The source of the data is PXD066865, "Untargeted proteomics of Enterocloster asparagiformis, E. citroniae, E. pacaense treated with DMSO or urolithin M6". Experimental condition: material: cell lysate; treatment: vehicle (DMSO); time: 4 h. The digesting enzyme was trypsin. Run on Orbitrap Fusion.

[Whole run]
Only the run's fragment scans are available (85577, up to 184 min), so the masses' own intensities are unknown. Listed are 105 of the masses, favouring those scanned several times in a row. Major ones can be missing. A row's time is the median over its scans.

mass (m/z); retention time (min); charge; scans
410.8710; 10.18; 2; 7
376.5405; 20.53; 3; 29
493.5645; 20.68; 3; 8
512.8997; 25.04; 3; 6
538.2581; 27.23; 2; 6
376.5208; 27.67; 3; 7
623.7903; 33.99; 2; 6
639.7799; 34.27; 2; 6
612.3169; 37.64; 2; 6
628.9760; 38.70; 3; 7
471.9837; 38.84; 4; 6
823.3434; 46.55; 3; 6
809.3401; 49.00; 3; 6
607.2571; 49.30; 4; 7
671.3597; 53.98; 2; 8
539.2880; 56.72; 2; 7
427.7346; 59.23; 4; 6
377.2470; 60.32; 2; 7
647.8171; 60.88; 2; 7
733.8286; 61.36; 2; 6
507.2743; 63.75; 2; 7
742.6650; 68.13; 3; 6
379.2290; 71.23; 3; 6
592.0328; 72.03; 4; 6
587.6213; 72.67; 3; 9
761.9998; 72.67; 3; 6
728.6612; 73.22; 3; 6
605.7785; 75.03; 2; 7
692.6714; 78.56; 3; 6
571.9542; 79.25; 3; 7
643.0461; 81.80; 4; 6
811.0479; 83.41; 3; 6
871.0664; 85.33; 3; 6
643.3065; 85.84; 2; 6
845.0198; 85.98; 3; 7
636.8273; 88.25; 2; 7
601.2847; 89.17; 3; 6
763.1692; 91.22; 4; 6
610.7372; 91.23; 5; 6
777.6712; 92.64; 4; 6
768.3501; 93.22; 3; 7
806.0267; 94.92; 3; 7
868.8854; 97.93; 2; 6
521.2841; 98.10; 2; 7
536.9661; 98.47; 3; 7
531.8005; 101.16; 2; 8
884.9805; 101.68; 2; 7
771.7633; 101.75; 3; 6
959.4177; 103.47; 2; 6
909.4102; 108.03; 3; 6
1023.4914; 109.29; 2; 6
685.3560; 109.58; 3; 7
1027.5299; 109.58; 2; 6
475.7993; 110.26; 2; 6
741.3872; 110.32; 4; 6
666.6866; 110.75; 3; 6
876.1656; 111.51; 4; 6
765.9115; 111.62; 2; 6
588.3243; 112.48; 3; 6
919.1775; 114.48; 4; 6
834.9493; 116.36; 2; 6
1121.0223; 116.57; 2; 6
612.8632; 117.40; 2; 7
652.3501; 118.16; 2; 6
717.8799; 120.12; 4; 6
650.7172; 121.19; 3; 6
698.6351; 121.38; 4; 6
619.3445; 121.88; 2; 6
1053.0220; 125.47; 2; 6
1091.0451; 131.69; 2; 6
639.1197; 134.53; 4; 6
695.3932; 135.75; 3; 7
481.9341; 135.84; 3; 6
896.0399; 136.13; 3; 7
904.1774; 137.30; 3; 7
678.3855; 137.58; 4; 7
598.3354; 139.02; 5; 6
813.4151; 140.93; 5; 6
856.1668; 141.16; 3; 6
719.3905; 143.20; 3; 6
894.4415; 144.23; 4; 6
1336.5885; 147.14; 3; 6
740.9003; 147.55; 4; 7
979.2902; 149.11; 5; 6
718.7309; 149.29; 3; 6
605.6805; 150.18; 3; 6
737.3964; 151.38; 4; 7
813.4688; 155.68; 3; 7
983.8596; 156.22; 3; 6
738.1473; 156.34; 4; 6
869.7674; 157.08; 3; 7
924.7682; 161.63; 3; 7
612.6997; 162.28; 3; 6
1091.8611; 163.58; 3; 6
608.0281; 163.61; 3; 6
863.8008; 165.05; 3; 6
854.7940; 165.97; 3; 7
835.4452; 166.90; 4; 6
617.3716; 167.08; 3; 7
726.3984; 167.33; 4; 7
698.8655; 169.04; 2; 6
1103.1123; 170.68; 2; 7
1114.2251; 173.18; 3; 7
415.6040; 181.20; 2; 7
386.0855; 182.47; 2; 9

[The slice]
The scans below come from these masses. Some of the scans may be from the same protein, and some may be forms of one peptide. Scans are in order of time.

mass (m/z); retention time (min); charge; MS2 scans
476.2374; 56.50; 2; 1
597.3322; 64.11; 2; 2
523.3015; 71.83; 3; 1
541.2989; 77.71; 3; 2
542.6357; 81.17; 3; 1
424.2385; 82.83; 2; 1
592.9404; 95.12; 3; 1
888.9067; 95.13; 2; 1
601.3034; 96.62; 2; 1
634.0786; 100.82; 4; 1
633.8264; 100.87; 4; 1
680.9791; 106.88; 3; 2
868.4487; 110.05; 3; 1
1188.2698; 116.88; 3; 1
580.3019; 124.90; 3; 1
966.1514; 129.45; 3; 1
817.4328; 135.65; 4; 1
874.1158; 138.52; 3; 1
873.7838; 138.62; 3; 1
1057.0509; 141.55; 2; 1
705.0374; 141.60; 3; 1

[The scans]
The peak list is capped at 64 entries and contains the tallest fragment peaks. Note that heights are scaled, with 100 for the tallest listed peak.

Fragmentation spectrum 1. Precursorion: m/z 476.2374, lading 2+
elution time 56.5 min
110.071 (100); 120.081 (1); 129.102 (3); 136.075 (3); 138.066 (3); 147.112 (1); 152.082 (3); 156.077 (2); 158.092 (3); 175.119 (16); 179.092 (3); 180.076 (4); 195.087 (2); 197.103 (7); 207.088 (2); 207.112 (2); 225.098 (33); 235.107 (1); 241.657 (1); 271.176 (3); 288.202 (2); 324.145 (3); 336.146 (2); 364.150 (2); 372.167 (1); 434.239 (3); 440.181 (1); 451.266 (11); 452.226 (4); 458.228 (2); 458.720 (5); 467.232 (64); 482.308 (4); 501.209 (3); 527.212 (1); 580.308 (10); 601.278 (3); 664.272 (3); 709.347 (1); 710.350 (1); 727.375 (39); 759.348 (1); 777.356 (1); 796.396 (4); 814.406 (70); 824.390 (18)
Identified fragments:
* 110.071 = immonium H
* 814.406 = y6
* 467.232 = precursor-H2O^2
* 727.375 = y5
* 225.098 = b2
* 175.119 = y1
* 451.266 = y3
* 580.308 = y4
* 197.103 = a2
* 796.396 = y6-H2O
* 158.092 = y1-NH3
* 136.075 = immonium Y
* 501.209 = b4
* 271.176 = y2-NH3
* 664.272 = b5
* 434.239 = y3-NH3
* 207.088 = b2-H2O
* 364.150 = internal-SFE
* 288.202 = y2
* 207.112 = internal-SF-CO
* 759.348 = b6-H2O
* 120.081 = immonium F
* 235.107 = internal-SF
* 777.356 = b6
* 372.167 = b3
* 527.212 = internal-SFEY
* 440.181 = internal-FEY
* 710.350 = y5-NH3
Peptide candidates:
#1 HSFEYLR, secure
From: Asparagine--tRNA ligase (asnS, A0ABV1D672, Enterocloster hominis)

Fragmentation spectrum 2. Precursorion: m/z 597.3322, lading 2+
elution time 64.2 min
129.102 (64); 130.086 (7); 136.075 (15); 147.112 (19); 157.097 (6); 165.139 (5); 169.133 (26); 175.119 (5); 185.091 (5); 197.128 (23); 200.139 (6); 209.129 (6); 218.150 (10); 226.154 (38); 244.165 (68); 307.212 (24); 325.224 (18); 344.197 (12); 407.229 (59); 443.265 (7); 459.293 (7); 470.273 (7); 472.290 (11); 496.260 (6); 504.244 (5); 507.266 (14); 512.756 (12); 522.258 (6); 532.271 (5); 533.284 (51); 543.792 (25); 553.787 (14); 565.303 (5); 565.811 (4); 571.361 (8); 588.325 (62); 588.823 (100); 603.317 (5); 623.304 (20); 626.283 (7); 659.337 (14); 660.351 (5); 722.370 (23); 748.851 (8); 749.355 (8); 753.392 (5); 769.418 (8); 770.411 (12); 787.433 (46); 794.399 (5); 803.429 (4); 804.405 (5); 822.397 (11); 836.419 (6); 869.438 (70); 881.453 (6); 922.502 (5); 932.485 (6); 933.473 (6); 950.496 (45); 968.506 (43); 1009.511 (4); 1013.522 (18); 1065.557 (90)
Identified fragments:
* 588.823 = precursor-NH3^2
* 1065.557 = y9
* 869.438 = y7
* 244.165 = y2
* 129.102 = y1-H2O
* 588.325 = precursor-H2O^2
* 407.229 = y3
* 533.284 = y9^2
* 787.433 = b7
* 950.496 = b8
* 968.506 = y8
* 226.154 = b2
* 169.133 = internal-PV-CO
* 307.212 = b3-H2O
* 197.128 = internal-PV
* 722.370 = y6
* 623.304 = y5
* 147.112 = y1
* 325.224 = b3
* 136.075 = immonium Y
* 659.337 = internal-PVFVTD
* 770.411 = b7-NH3
* 344.197 = internal-PVF
* 472.290 = b4
* 769.418 = b7-H2O
* 571.361 = b5
* 443.265 = internal-PVFV
* 130.086 = y1-NH3
* 522.258 = y4
* 209.129 = b2-NH3
* 933.473 = b8-NH3
* 932.485 = b8-H2O
* 504.244 = y4-H2O
* 922.502 = a8
Peptide candidates:
#1 KPVFVTDYPK, secure
From: Asparagine--tRNA ligase (asnS, A0ABV1D672, Enterocloster hominis)

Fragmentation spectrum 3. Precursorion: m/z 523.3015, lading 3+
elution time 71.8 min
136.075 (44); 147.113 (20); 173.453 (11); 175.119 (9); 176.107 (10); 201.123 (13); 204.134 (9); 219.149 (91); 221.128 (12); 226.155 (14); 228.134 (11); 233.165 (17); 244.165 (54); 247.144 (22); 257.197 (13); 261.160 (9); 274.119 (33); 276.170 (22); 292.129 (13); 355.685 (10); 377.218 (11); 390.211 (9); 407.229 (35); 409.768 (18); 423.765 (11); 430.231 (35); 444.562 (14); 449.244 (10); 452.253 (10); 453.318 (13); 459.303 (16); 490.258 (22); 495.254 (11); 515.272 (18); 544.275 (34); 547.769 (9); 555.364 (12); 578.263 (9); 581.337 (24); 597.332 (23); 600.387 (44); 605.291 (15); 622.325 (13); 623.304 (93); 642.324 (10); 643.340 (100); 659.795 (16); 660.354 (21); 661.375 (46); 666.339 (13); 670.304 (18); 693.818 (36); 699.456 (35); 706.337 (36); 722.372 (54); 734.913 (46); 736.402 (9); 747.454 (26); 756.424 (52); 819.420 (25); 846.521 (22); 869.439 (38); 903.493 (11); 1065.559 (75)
Compared with scan 2, the neutral mass is about 374.23 Da heavier. The peaks in common include that scan's y1, y2, y3, y5, y6, y7 and y9. Moved by the same mass: scan 2's b2 to 600.387 (b5 here), b3 to 699.456 (b6 here), b4 to 846.521 (b7 here).
Identified fragments:
* 623.304 = y5
* 219.149 = a2
* 1065.559 = y9
* 244.165 = y2
* 722.372 = y6
* 734.913 = y12^2
* 661.375 = y11^2
* 600.387 = b5
* 136.075 = immonium Y
* 869.439 = y7
* 407.229 = y3
* 699.456 = b6
* 581.337 = b10^2
* 597.332 = y10^2
* 247.144 = b2
* 846.521 = b7
* 276.170 = internal-FK
* 147.113 = y1
* 605.291 = y5-H2O
* 226.155 = y2-H2O
* 453.318 = internal-KKPV
* 257.197 = internal-KK
* 201.123 = internal-VT
* 423.765 = b7^2
Peptide candidates:
#1 VFKKPVFVTDYPK, secure
From: Asparagine--tRNA ligase (asnS, A0ABV1D672, Enterocloster hominis)
Further peaks fit a co-eluting peptide: GSFIVNPEGK (2+), giving y2 204.134, b3 292.129, y4 430.231, y5 544.275, y6 643.340, y7 756.424, y8 903.493

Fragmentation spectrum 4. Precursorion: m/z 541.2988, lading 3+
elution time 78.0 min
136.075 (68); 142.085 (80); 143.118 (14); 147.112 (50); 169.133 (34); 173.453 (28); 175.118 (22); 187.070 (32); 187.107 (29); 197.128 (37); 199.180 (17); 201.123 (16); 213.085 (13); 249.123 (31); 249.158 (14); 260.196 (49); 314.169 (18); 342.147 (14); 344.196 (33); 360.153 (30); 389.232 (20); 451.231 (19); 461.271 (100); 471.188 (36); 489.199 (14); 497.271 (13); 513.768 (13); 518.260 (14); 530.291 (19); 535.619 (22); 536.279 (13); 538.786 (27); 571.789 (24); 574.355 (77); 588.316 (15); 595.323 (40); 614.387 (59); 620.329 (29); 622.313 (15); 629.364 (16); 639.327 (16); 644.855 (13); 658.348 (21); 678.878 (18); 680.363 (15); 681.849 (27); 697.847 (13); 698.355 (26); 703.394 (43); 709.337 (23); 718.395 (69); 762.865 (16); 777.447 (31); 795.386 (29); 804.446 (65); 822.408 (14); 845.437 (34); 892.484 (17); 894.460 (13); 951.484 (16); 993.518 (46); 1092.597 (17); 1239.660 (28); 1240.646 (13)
Identified fragments:
* 718.395 = y12^2
* 136.075 = immonium Y
* 614.387 = y5
* 147.112 = y1
* 260.196 = y2
* 993.518 = y8
* 845.437 = b7
* 344.196 = internal-PVF
* 777.447 = y6
* 620.329 = y10^2
* 1239.660 = y10
* 681.849 = b11^2
* 535.619 = precursor-NH3^3
* 389.232 = y3
* 530.291 = b4
* 892.484 = y7
* 1092.597 = y9
* 629.364 = b5
* 518.260 = internal-YPKE
* 497.271 = y8^2
Peptide candidates:
#1 K(+58.01)PVFVTDYPKEIK, favoured
From: Asparagine--tRNA ligase (asnS, A0ABV1D672, Enterocloster hominis), if the peptide is right

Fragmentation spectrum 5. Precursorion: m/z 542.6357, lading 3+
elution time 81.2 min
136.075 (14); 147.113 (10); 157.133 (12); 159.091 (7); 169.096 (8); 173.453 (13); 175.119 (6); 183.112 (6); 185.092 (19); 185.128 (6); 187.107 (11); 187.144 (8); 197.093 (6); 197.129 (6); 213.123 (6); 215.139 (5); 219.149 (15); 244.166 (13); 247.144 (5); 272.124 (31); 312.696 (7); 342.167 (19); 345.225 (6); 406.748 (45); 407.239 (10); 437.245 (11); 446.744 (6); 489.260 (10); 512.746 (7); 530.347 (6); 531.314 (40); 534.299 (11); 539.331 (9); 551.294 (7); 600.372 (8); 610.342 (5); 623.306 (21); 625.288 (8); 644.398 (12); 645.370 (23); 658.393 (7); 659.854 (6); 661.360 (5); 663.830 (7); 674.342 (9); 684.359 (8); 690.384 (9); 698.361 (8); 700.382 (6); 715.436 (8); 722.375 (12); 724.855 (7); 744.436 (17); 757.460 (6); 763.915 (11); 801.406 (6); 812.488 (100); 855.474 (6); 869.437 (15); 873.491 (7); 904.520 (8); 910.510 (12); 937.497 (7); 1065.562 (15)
Identified fragments:
* 623.306 = y5
* 869.437 = y7
* 219.149 = a2
* 1065.562 = y9
* 136.075 = immonium Y
* 244.166 = y2
* 722.375 = y6
* 763.915 = y12^2
* 147.113 = y1
* 690.384 = y11^2
* 904.520 = b7
* 658.393 = b5
* 757.460 = b6
* 247.144 = b2
* 610.342 = b10^2
Peptide candidates:
#1 VFKK(+58.01)PVFVTDYPK, uncertain
#2 VFK(+58.01)KPVFVTDYPK, outside chance
From: Asparagine--tRNA ligase (asnS, A0ABV1D672, Enterocloster hominis), if the peptide is right

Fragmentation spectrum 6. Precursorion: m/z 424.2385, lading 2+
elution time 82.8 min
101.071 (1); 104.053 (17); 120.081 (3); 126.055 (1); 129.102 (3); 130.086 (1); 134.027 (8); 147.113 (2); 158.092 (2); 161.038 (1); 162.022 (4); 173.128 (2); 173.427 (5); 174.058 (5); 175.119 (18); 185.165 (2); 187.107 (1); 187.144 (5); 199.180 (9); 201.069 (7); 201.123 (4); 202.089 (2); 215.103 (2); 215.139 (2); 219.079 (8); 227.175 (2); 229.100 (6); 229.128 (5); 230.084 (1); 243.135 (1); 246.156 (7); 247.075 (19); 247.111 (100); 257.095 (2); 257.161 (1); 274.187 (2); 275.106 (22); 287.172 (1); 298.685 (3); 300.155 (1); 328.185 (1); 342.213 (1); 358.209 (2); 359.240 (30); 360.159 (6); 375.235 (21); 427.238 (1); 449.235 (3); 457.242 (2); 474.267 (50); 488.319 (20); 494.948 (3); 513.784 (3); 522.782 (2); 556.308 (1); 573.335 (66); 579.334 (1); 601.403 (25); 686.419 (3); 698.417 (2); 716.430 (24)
Identified fragments:
* 601.403 = y5
* 716.430 = y6
* 375.235 = y3
* 488.319 = y4
* 247.075 = b2
* 175.119 = y1
* 104.053 = immonium M
* 219.079 = a2
* 360.159 = b3
* 158.092 = y1-NH3
* 358.209 = y3-NH3
* 274.187 = y2
* 698.417 = y6-H2O
* 257.161 = y2-NH3
Peptide candidates:
#1 MDLITVR, secure
From: Asparagine--tRNA ligase (asnS, A0ABV1D672, Enterocloster hominis)

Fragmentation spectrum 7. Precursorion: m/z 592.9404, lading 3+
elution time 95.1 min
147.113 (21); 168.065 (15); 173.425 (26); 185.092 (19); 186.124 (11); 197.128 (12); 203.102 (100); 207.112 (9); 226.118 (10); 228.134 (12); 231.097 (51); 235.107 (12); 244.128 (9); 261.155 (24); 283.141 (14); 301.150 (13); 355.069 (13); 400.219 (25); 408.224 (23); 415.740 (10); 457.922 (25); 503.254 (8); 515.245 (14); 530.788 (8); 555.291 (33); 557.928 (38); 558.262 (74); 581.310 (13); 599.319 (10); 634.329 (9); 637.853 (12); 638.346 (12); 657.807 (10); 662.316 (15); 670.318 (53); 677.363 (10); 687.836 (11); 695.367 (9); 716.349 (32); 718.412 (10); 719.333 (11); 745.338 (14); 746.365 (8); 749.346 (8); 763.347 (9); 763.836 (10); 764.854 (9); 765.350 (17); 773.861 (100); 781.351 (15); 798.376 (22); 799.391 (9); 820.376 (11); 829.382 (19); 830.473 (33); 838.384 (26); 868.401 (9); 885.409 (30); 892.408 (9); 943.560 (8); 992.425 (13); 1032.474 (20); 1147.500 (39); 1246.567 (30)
Identified fragments:
* 773.861 = y13^2
* 203.102 = a2
* 670.318 = y5
* 231.097 = b2
* 1147.500 = y9
* 555.291 = y4
* 716.349 = y12^2
* 885.409 = y7
* 1246.567 = y10
* 838.384 = y14^2
* 400.219 = internal-DGKV
* 261.155 = y2
* 408.224 = y3
* 798.376 = y6
* 147.113 = y1
* 1032.474 = y8
* 829.382 = y14-H2O^2
* 765.350 = y13-NH3^2
* 781.351 = y6-NH3
* 745.338 = b7
* 301.150 = internal-DGK
* 235.107 = internal-FS
* 186.124 = internal-GK
* 687.836 = y11^2
* 892.408 = b8
* 764.854 = y13-H2O^2
* 207.112 = internal-FS-CO
* 244.128 = y2-NH3
Peptide candidates:
#1 TEDGKVDFSQDFFNK, secure
From: Asparagine--tRNA ligase (asnS, A0ABV1D672, Enterocloster hominis)

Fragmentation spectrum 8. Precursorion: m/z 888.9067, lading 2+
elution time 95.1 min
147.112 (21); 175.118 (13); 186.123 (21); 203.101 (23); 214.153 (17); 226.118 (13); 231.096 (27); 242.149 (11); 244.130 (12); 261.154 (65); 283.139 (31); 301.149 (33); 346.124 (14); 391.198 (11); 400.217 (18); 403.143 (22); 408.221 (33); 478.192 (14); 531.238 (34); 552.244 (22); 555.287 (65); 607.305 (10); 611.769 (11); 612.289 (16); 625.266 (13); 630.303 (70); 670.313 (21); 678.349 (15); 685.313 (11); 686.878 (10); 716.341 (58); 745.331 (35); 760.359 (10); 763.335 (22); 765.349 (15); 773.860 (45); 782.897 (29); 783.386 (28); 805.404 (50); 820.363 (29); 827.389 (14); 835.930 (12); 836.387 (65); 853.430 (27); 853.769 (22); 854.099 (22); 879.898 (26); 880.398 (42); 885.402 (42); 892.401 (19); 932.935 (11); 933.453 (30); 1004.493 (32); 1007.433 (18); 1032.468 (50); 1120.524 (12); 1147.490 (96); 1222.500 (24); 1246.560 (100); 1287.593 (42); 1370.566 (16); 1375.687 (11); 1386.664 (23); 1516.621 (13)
The same neutral mass as scan 7, in a different charge state and at about the same time. Shared peaks include scan 7's y4, y5, y7, y8, y9, y10, y12^2 and y13^2.
Identified fragments:
* 1246.560 = y10
* 1147.490 = y9
* 630.303 = b6
* 261.154 = y2
* 555.287 = y4
* 716.341 = y12^2
* 1032.468 = y8
* 773.860 = y13^2
* 880.398 = precursor-NH3^2
* 885.402 = y7
* 745.331 = b7
* 531.238 = b5
* 408.221 = y3
* 301.149 = internal-DGK
* 231.096 = b2
* 879.898 = precursor-H2O^2
* 1222.500 = b11
* 203.101 = a2
* 403.143 = b4
* 670.313 = y5
* 186.123 = internal-GK
* 147.112 = y1
* 892.401 = b8
* 400.217 = internal-DGKV
* 612.289 = b6-H2O
* 765.349 = y13-NH3^2
* 346.124 = b3
* 478.192 = internal-DFSQ
* 244.130 = y2-NH3
* 391.198 = y3-NH3
Peptide candidates:
#1 TEDGKVDFSQDFFNK, secure
From: Asparagine--tRNA ligase (asnS, A0ABV1D672, Enterocloster hominis)

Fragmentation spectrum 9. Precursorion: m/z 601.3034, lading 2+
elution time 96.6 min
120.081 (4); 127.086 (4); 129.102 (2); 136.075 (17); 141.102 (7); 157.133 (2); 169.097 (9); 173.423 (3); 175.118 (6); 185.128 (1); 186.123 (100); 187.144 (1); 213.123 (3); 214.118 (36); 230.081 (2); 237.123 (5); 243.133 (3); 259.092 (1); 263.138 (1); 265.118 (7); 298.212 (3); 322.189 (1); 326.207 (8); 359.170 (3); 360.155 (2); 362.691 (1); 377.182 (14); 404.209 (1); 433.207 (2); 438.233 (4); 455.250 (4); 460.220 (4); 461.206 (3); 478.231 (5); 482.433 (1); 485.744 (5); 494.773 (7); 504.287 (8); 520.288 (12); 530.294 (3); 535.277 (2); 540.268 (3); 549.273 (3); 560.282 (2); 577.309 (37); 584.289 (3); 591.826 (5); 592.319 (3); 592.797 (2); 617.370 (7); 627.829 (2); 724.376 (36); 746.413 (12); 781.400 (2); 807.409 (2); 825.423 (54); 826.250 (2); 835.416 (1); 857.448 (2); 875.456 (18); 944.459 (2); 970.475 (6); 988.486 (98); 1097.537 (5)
Identified fragments:
* 186.123 = a2
* 988.486 = y8
* 825.423 = y7
* 577.309 = y5
* 724.376 = y6
* 214.118 = b2
* 136.075 = immonium Y
* 377.182 = b3
* 520.288 = y4
* 265.118 = internal-YT
* 970.475 = y8-H2O
* 175.118 = y1
* 478.231 = b4
* 237.123 = internal-YT-CO
* 485.744 = y8-H2O^2
* 460.220 = b4-H2O
* 120.081 = immonium F
* 359.170 = b3-H2O
* 461.206 = b4-NH3
* 560.282 = y5-NH3
* 535.277 = y9-H2O^2
* 360.155 = b3-NH3
* 807.409 = y7-H2O
* 263.138 = internal-VY
* 404.209 = y7-H2O^2
* 362.691 = y6^2
* 322.189 = y2
Peptide candidates:
#1 NVYTFGPTFR, secure
From: Asparagine--tRNA ligase (asnS, A0ABV1D672, Enterocloster hominis)

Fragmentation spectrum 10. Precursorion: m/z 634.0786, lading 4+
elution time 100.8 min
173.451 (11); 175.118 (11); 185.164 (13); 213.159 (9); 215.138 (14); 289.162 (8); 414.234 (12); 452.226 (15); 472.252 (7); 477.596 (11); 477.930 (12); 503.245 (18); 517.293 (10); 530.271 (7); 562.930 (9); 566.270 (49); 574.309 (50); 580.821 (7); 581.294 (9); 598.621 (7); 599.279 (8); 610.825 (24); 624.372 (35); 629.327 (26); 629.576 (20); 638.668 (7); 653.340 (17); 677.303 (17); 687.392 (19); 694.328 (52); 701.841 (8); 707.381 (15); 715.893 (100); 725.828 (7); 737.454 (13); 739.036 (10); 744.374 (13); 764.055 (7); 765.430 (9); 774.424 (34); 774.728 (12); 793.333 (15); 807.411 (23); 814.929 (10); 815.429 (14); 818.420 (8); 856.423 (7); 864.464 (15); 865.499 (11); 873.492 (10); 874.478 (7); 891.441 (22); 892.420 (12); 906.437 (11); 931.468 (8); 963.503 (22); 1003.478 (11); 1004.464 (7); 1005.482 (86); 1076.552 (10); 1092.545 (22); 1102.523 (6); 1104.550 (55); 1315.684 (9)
Identified fragments:
* 574.309 = y5
* 774.424 = y7
* 629.327 = precursor-H2O^4
* 629.576 = precursor-NH3^4
* 687.392 = y6
* 653.340 = b5-H2O
* 215.138 = a2
* 175.118 = y1
* 873.492 = y8
* 517.293 = y4
* 818.420 = y14^2
* 701.841 = b11^2
* 931.468 = y16^2
* 764.055 = y19^3
Peptide candidates:
#1 ELYKHPENYLDKEVSIGGWVR via the M+1 peak, secure
From: Asparagine--tRNA ligase (asnS, A0ABV1D672, Enterocloster hominis)

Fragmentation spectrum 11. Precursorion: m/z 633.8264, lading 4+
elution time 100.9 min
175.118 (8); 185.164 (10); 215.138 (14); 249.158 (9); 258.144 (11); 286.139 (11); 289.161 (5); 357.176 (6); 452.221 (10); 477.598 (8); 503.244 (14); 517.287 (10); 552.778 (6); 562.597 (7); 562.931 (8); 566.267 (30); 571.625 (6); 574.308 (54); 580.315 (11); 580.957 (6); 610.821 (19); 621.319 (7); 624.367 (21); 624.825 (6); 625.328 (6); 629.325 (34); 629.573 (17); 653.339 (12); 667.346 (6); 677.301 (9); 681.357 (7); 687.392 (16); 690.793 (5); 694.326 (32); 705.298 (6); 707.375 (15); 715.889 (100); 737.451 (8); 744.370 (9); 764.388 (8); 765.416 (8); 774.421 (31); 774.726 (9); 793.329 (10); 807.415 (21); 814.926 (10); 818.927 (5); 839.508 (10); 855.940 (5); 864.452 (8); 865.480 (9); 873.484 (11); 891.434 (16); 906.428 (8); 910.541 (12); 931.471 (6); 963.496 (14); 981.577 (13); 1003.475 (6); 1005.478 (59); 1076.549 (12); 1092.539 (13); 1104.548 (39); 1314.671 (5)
Identified fragments:
* 574.308 = y5
* 629.325 = precursor-H2O^4
* 774.421 = y7
* 629.573 = precursor-NH3^4
* 687.392 = y6
* 215.138 = a2
* 653.339 = b5-H2O
* 258.144 = internal-SIG
* 873.484 = y8
* 517.287 = y4
* 175.118 = y1
* 621.319 = y16^3
* 931.471 = y16^2
Peptide candidates:
#1 ELYKHPENYLDKEVSIGGWVR, probable
From: Asparagine--tRNA ligase (asnS, A0ABV1D672, Enterocloster hominis)

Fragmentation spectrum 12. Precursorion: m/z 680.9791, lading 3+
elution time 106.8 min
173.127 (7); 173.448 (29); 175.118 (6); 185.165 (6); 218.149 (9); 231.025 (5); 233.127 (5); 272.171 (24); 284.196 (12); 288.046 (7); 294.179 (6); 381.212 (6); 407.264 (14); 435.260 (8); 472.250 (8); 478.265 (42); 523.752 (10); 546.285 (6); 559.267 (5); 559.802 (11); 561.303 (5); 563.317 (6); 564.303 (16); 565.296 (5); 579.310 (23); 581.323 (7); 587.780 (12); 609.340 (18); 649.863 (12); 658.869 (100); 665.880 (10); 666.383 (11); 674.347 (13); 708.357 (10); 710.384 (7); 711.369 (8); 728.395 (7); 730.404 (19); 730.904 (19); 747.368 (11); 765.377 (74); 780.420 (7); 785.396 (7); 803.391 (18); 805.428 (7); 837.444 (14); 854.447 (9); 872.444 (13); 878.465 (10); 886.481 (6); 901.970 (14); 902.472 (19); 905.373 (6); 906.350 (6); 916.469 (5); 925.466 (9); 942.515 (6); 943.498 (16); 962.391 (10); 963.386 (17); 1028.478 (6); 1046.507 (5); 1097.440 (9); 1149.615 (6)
Identified fragments: none made
Peptide candidates: unassigned

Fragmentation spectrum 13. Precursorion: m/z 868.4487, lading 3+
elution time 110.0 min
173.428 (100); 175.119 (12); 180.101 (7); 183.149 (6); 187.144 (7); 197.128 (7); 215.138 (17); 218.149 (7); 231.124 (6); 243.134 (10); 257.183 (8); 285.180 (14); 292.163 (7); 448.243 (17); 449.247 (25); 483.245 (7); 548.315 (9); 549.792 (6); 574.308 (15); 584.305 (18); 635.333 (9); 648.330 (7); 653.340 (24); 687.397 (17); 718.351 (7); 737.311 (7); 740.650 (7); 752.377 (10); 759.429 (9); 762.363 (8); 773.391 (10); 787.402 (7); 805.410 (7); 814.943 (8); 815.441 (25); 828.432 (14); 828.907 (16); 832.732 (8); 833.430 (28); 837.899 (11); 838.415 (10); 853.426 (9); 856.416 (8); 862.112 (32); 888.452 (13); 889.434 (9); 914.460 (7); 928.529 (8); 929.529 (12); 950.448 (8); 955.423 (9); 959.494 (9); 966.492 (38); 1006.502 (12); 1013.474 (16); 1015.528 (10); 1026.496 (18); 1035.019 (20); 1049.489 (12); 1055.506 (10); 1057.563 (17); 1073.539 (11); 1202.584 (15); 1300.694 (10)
Identified fragments:
* 966.492 = y16^2
* 862.112 = precursor-H2O^3
* 815.441 = y7
* 653.340 = b5-H2O
* 1035.019 = y17^2
* 1026.496 = b8
* 215.138 = a2
* 687.397 = y6
* 1057.563 = y9
* 828.907 = b13-H2O^2
* 574.308 = y5
* 929.529 = y8 isotope
* 175.119 = y1
* 1006.502 = b16-NH3^2
* 837.899 = b13^2
* 1300.694 = y11
* 243.134 = b2
* 773.391 = b12^2
* 928.529 = y8
* 787.402 = y19^3
Peptide candidates:
#1 ELYKHPEEYLDKEIQIGGWVR via the M+1 peak, secure
From: a variant or close relative of Asparagine--tRNA ligase (asnS, A0ABV1D672, Enterocloster hominis)

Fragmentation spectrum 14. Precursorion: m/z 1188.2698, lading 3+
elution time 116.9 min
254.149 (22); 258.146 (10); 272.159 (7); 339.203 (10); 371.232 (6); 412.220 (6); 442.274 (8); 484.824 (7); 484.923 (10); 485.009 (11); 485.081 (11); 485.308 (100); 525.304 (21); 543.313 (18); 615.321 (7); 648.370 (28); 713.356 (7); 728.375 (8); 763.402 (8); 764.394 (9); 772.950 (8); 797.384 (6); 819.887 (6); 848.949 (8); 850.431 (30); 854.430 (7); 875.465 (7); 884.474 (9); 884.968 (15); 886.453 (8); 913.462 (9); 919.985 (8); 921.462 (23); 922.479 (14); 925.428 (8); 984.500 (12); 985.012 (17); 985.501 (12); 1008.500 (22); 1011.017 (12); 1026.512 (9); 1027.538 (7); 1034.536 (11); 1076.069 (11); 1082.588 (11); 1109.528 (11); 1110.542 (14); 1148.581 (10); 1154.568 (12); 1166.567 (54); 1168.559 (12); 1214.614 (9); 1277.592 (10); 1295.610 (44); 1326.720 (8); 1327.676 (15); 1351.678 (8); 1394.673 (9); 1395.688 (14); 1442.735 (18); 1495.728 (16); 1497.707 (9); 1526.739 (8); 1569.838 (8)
Identified fragments:
* 485.308 = y4
* 1166.567 = y11
* 1295.610 = y12
* 850.431 = y7
* 648.370 = y5
* 921.462 = y8
* 1008.500 = y9
* 254.149 = b3-H2O
* 525.304 = b6-H2O
* 543.313 = b6
* 1495.728 = y14
* 1395.688 = y26-NH3^2
* 984.500 = b19^2
* 1109.528 = y10
* 1076.069 = b21-NH3^2
* 1082.588 = b11
* 1148.581 = y11-H2O
* 258.146 = y2-NH3
* 1277.592 = y12-H2O
* 339.203 = internal-PLQ
* 884.474 = b17^2
* 1394.673 = y13
* 763.402 = y6
* 919.985 = b18^2
* 1326.720 = b13
* 848.949 = b16^2
* 442.274 = b5
* 728.375 = b14^2
* 272.159 = b3
* 875.465 = b17-H2O^2
* 412.220 = internal-PDAK
* 371.232 = b4
Peptide candidates:
#1 GTLVATPDAKQPFEIQAAEVTVEGTSASDYPLQK via the M+1 peak, secure
From: a variant or close relative of Asparagine--tRNA ligase (asnS, A0ABV1D672, Enterocloster hominis)

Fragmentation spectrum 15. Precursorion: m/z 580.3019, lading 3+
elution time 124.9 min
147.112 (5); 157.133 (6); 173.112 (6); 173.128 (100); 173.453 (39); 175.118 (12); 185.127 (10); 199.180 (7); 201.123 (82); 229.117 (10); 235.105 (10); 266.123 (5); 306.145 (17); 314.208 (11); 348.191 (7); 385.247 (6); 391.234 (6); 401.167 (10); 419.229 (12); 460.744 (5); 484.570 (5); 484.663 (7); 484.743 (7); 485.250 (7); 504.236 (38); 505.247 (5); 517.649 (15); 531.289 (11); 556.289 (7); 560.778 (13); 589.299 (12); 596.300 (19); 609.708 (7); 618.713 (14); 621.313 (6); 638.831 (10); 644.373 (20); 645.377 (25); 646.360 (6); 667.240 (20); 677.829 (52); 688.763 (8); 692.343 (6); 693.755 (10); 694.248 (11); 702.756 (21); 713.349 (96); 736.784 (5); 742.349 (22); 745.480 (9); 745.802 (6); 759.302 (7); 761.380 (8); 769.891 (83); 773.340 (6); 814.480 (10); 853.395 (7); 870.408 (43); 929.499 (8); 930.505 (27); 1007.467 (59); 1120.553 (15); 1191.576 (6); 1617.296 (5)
Identified fragments:
* 173.128 = a2
* 713.349 = y11^2
* 769.891 = y12^2
* 201.123 = b2
* 1007.467 = y7
* 677.829 = y10^2
* 870.408 = y6
* 504.236 = y7^2
* 742.349 = y5
* 596.300 = y9^2
* 306.145 = internal-AYA
* 1120.553 = y8
* 560.778 = y8^2
* 419.229 = internal-IAYA
* 175.118 = y1
* 314.208 = b3
* 185.127 = internal-IA
* 235.105 = internal-AY
* 761.380 = y12-NH3^2
* 348.191 = internal-IAY
* 485.250 = internal-YAIH
* 157.133 = internal-IA-CO
* 1191.576 = y9
* 385.247 = b4
* 266.123 = internal-HQ
Peptide candidates:
#1 SLIAYAIHQYFQER, secure
From: Asparagine--tRNA ligase (asnS, A0ABV1D672, Enterocloster hominis)

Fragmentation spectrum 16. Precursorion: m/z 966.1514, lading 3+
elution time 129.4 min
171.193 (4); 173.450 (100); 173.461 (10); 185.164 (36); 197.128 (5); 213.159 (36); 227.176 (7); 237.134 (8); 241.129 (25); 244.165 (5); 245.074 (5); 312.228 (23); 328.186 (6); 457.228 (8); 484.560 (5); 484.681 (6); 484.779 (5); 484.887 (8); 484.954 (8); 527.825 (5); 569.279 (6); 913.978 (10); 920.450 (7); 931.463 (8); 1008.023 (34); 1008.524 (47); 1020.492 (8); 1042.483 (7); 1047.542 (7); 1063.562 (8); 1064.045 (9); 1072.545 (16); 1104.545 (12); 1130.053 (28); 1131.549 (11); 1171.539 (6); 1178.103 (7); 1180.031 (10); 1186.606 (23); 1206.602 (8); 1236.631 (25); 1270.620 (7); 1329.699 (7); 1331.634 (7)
Identified fragments: none made
Peptide candidates: no peptide assigned

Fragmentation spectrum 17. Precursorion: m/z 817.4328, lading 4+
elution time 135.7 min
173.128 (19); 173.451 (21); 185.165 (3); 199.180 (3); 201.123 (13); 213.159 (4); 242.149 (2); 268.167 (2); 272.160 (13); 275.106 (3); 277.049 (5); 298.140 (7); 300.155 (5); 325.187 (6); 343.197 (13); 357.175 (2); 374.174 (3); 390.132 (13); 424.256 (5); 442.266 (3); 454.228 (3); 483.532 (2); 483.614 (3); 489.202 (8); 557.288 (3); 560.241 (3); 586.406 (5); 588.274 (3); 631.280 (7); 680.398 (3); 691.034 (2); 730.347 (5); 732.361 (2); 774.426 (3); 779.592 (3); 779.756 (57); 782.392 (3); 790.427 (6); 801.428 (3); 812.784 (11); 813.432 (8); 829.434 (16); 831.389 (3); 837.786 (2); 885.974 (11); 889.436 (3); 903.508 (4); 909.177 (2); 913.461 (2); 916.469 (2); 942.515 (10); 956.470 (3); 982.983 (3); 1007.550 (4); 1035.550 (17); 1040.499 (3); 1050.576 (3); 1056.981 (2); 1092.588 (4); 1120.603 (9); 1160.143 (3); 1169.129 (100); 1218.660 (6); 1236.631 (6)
Identified fragments:
* 1169.129 = y22^2
* 779.756 = y22^3
* 173.128 = a2
* 1035.550 = y19^2
* 829.434 = y15^2
* 272.160 = b3
* 343.197 = b4
* 201.123 = b2
* 390.132 = internal-DC[+58.0055]L
* 812.784 = y23^3
* 885.974 = y16^2
* 942.515 = y17^2
* 1120.603 = y21^2
* 489.202 = internal-VDC[+58.0055]L
* 1236.631 = b13-H2O
* 1218.660 = y23^2
* 325.187 = b4-H2O
* 300.155 = internal-IGE
* 586.406 = y5
* 277.049 = internal-DC[+58.0055]
* 424.256 = b5-H2O
* 213.159 = internal-LV
* 374.174 = internal-C[+58.0055]LV
* 454.228 = internal-PGIGE
* 831.389 = b8
* 557.288 = b6
* 185.165 = internal-LV-CO
* 275.106 = internal-C[+58.0055]L
* 442.266 = b5
* 357.175 = internal-AAVD
* 242.149 = internal-VAA
* 268.167 = internal-PGI
Peptide candidates:
#1 TVAAVDC[+58.0055]LVPGIGEIIGGSQREDNLDKLVAR, probable
From: Asparagine--tRNA ligase (asnS, A0ABV1D672, Enterocloster hominis)

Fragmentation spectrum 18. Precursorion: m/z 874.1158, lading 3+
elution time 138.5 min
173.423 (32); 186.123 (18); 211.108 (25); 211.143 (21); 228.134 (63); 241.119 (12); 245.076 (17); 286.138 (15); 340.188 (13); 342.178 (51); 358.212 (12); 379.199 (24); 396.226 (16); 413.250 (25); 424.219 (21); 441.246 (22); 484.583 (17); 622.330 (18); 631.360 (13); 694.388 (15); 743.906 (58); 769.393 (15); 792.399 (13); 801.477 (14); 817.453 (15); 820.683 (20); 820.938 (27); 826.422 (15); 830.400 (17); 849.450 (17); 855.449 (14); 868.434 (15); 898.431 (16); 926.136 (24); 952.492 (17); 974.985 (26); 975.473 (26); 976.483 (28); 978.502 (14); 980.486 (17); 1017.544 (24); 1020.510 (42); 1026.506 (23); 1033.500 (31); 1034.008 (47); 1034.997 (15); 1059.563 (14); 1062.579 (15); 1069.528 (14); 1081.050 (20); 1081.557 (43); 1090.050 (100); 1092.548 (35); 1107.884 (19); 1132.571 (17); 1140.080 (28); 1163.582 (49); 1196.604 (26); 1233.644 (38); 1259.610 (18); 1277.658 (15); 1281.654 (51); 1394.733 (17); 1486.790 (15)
Identified fragments:
* 1090.050 = y19^2
* 228.134 = b2
* 342.178 = b3
* 1281.654 = y11
* 1163.582 = y10-NH3
* 1034.008 = y18^2 isotope
* 1081.557 = y19-NH3^2
* 1033.500 = y18^2
* 976.483 = y17^2
* 1196.604 = y21^2
* 413.250 = a4
* 211.108 = b2-NH3
* 1017.544 = y9
* 441.246 = b4
* 424.219 = b4-NH3
* 1081.050 = y19-H2O^2
* 1394.733 = y12
* 286.138 = internal-DAV
* 868.434 = y15^2
* 801.477 = y7
* 631.360 = y5
Peptide candidates:
#1 LNNVLNSEFGHITYTDAVELLEK via the M+1 peak, secure
From: Asparagine--tRNA ligase (asnS, A0ABV1D672, Enterocloster hominis)

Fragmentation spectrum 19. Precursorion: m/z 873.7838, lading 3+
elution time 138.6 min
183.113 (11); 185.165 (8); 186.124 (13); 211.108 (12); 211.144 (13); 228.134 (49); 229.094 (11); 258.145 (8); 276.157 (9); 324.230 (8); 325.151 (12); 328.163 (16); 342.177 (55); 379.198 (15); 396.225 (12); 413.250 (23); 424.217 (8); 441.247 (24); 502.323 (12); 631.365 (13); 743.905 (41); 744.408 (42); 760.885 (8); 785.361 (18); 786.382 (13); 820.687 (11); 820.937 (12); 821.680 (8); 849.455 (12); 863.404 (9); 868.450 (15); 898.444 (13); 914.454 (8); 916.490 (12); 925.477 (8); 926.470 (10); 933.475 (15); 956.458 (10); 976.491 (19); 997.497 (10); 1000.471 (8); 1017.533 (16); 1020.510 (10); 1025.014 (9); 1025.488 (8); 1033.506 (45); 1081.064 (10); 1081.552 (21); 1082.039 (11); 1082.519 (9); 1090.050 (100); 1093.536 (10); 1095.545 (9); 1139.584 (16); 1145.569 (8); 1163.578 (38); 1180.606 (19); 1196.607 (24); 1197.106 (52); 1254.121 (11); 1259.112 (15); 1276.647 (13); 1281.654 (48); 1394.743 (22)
Identified fragments:
* 1090.050 = y19^2
* 342.177 = b3
* 1197.106 = y21^2 isotope
* 228.134 = b2
* 1281.654 = y11
* 1033.506 = y18^2
* 1163.578 = y10-NH3
* 1196.607 = y21^2
* 441.247 = b4
* 413.250 = a4
* 1394.743 = y12
* 1180.606 = y10
* 976.491 = y17^2
* 1139.584 = y20^2
* 328.163 = internal-NNV
* 868.450 = y15^2
* 631.365 = y5
* 502.323 = y4
* 211.108 = b2-NH3
* 916.490 = y8
* 325.151 = b3-NH3
* 229.094 = internal-NN
* 276.157 = y2
* 258.145 = y2-H2O
* 424.217 = b4-NH3
Peptide candidates:
#1 LNNVLNSEFGHITYTDAVELLEK, secure
From: Asparagine--tRNA ligase (asnS, A0ABV1D672, Enterocloster hominis)

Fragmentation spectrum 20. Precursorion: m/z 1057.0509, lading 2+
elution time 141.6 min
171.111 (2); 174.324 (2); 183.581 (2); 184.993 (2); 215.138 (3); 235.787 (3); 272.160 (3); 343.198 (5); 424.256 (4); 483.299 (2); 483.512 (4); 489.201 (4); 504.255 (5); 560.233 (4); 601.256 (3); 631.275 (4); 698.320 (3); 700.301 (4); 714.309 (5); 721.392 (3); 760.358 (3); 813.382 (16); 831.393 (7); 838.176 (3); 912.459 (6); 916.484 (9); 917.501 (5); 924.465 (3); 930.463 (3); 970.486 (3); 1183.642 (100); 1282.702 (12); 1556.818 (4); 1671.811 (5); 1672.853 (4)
Compared with scan 17, the neutral mass is about 1153.61 Da lighter. Recurring here: that scan's b3, b4 and b8.
Identified fragments:
* 1183.642 = y12
* 813.382 = b8-H2O
* 1282.702 = y13
* 916.484 = y9
* 831.393 = b8
* 912.459 = b9-H2O
* 343.198 = b4
* 504.255 = y5
* 1556.818 = y15
* 700.301 = b7-H2O
* 489.201 = internal-VDC[+58.0055]L
* 424.256 = b5-H2O
* 930.463 = b9
* 272.160 = b3
* 171.111 = internal-VA
Peptide candidates:
#1 TVAAVDC[+58.0055]LVPGIGEIIGGSQR, probable
From: Asparagine--tRNA ligase (asnS, A0ABV1D672, Enterocloster hominis)

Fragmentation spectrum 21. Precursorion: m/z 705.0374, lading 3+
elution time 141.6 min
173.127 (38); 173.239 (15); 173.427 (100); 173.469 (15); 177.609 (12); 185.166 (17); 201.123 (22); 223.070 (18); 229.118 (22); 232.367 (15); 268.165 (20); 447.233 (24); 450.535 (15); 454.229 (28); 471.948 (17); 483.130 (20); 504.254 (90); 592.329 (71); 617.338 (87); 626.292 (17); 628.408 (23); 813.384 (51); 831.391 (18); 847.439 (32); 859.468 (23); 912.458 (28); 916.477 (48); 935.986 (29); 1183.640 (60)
Same neutral mass as scan 20, at another charge and at about the same time. The peaks in common include that scan's b8, y5, y9 and y12.
Identified fragments:
* 504.254 = y5
* 617.338 = y6
* 592.329 = y12^2
* 1183.640 = y12
* 813.384 = b8-H2O
* 916.477 = y9
* 173.127 = a2
* 912.458 = b9-H2O
* 454.229 = internal-PGIGE
* 447.233 = y4
* 859.468 = y8
* 201.123 = b2
* 268.165 = internal-PGI
* 831.391 = b8
Peptide candidates:
#1 TVAAVDC[+58.0055]LVPGIGEIIGGSQR, probable
From: Asparagine--tRNA ligase (asnS, A0ABV1D672, Enterocloster hominis)

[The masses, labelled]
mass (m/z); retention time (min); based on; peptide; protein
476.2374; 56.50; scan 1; HSFEYLR; asnS
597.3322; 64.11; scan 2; KPVFVTDYPK; asnS
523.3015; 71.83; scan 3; VFKKPVFVTDYPK; asnS
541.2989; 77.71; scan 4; K(+58.01)PVFVTDYPKEIK (uncertain); asnS, if the peptide is right
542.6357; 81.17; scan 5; VFKK(+58.01)PVFVTDYPK (only a guess); asnS, if the peptide is right
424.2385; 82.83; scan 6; MDLITVR; asnS
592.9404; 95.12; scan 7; TEDGKVDFSQDFFNK; asnS
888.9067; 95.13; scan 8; TEDGKVDFSQDFFNK; asnS
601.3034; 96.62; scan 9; NVYTFGPTFR; asnS
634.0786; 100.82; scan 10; ELYKHPENYLDKEVSIGGWVR via the M+1 peak; asnS
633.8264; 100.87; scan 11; ELYKHPENYLDKEVSIGGWVR; asnS
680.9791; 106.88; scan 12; unknown; -
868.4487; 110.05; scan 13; ELYKHPEEYLDKEIQIGGWVR via the M+1 peak; a variant or close relative of asnS
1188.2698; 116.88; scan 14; GTLVATPDAKQPFEIQAAEVTVEGTSASDYPLQK via the M+1 peak; a variant or close relative of asnS
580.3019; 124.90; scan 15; SLIAYAIHQYFQER; asnS
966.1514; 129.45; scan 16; unknown; -
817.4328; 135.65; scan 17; TVAAVDC[+58.0055]LVPGIGEIIGGSQREDNLDKLVAR; asnS
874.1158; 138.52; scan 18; LNNVLNSEFGHITYTDAVELLEK via the M+1 peak; asnS
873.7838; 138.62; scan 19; LNNVLNSEFGHITYTDAVELLEK; asnS
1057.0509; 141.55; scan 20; TVAAVDC[+58.0055]LVPGIGEIIGGSQR; asnS
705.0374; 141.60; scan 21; TVAAVDC[+58.0055]LVPGIGEIIGGSQR; asnS

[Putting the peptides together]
- Scans 1, 2, 3, 6, 7, 8, 9, 10, 11, 13, 14, 15, 17, 18, 19, 20 and 21: 13 peptides of Asparagine--tRNA ligase (asnS, A0ABV1D672, Enterocloster hominis) or of its close relatives. Scans 4 and 5 may belong here too.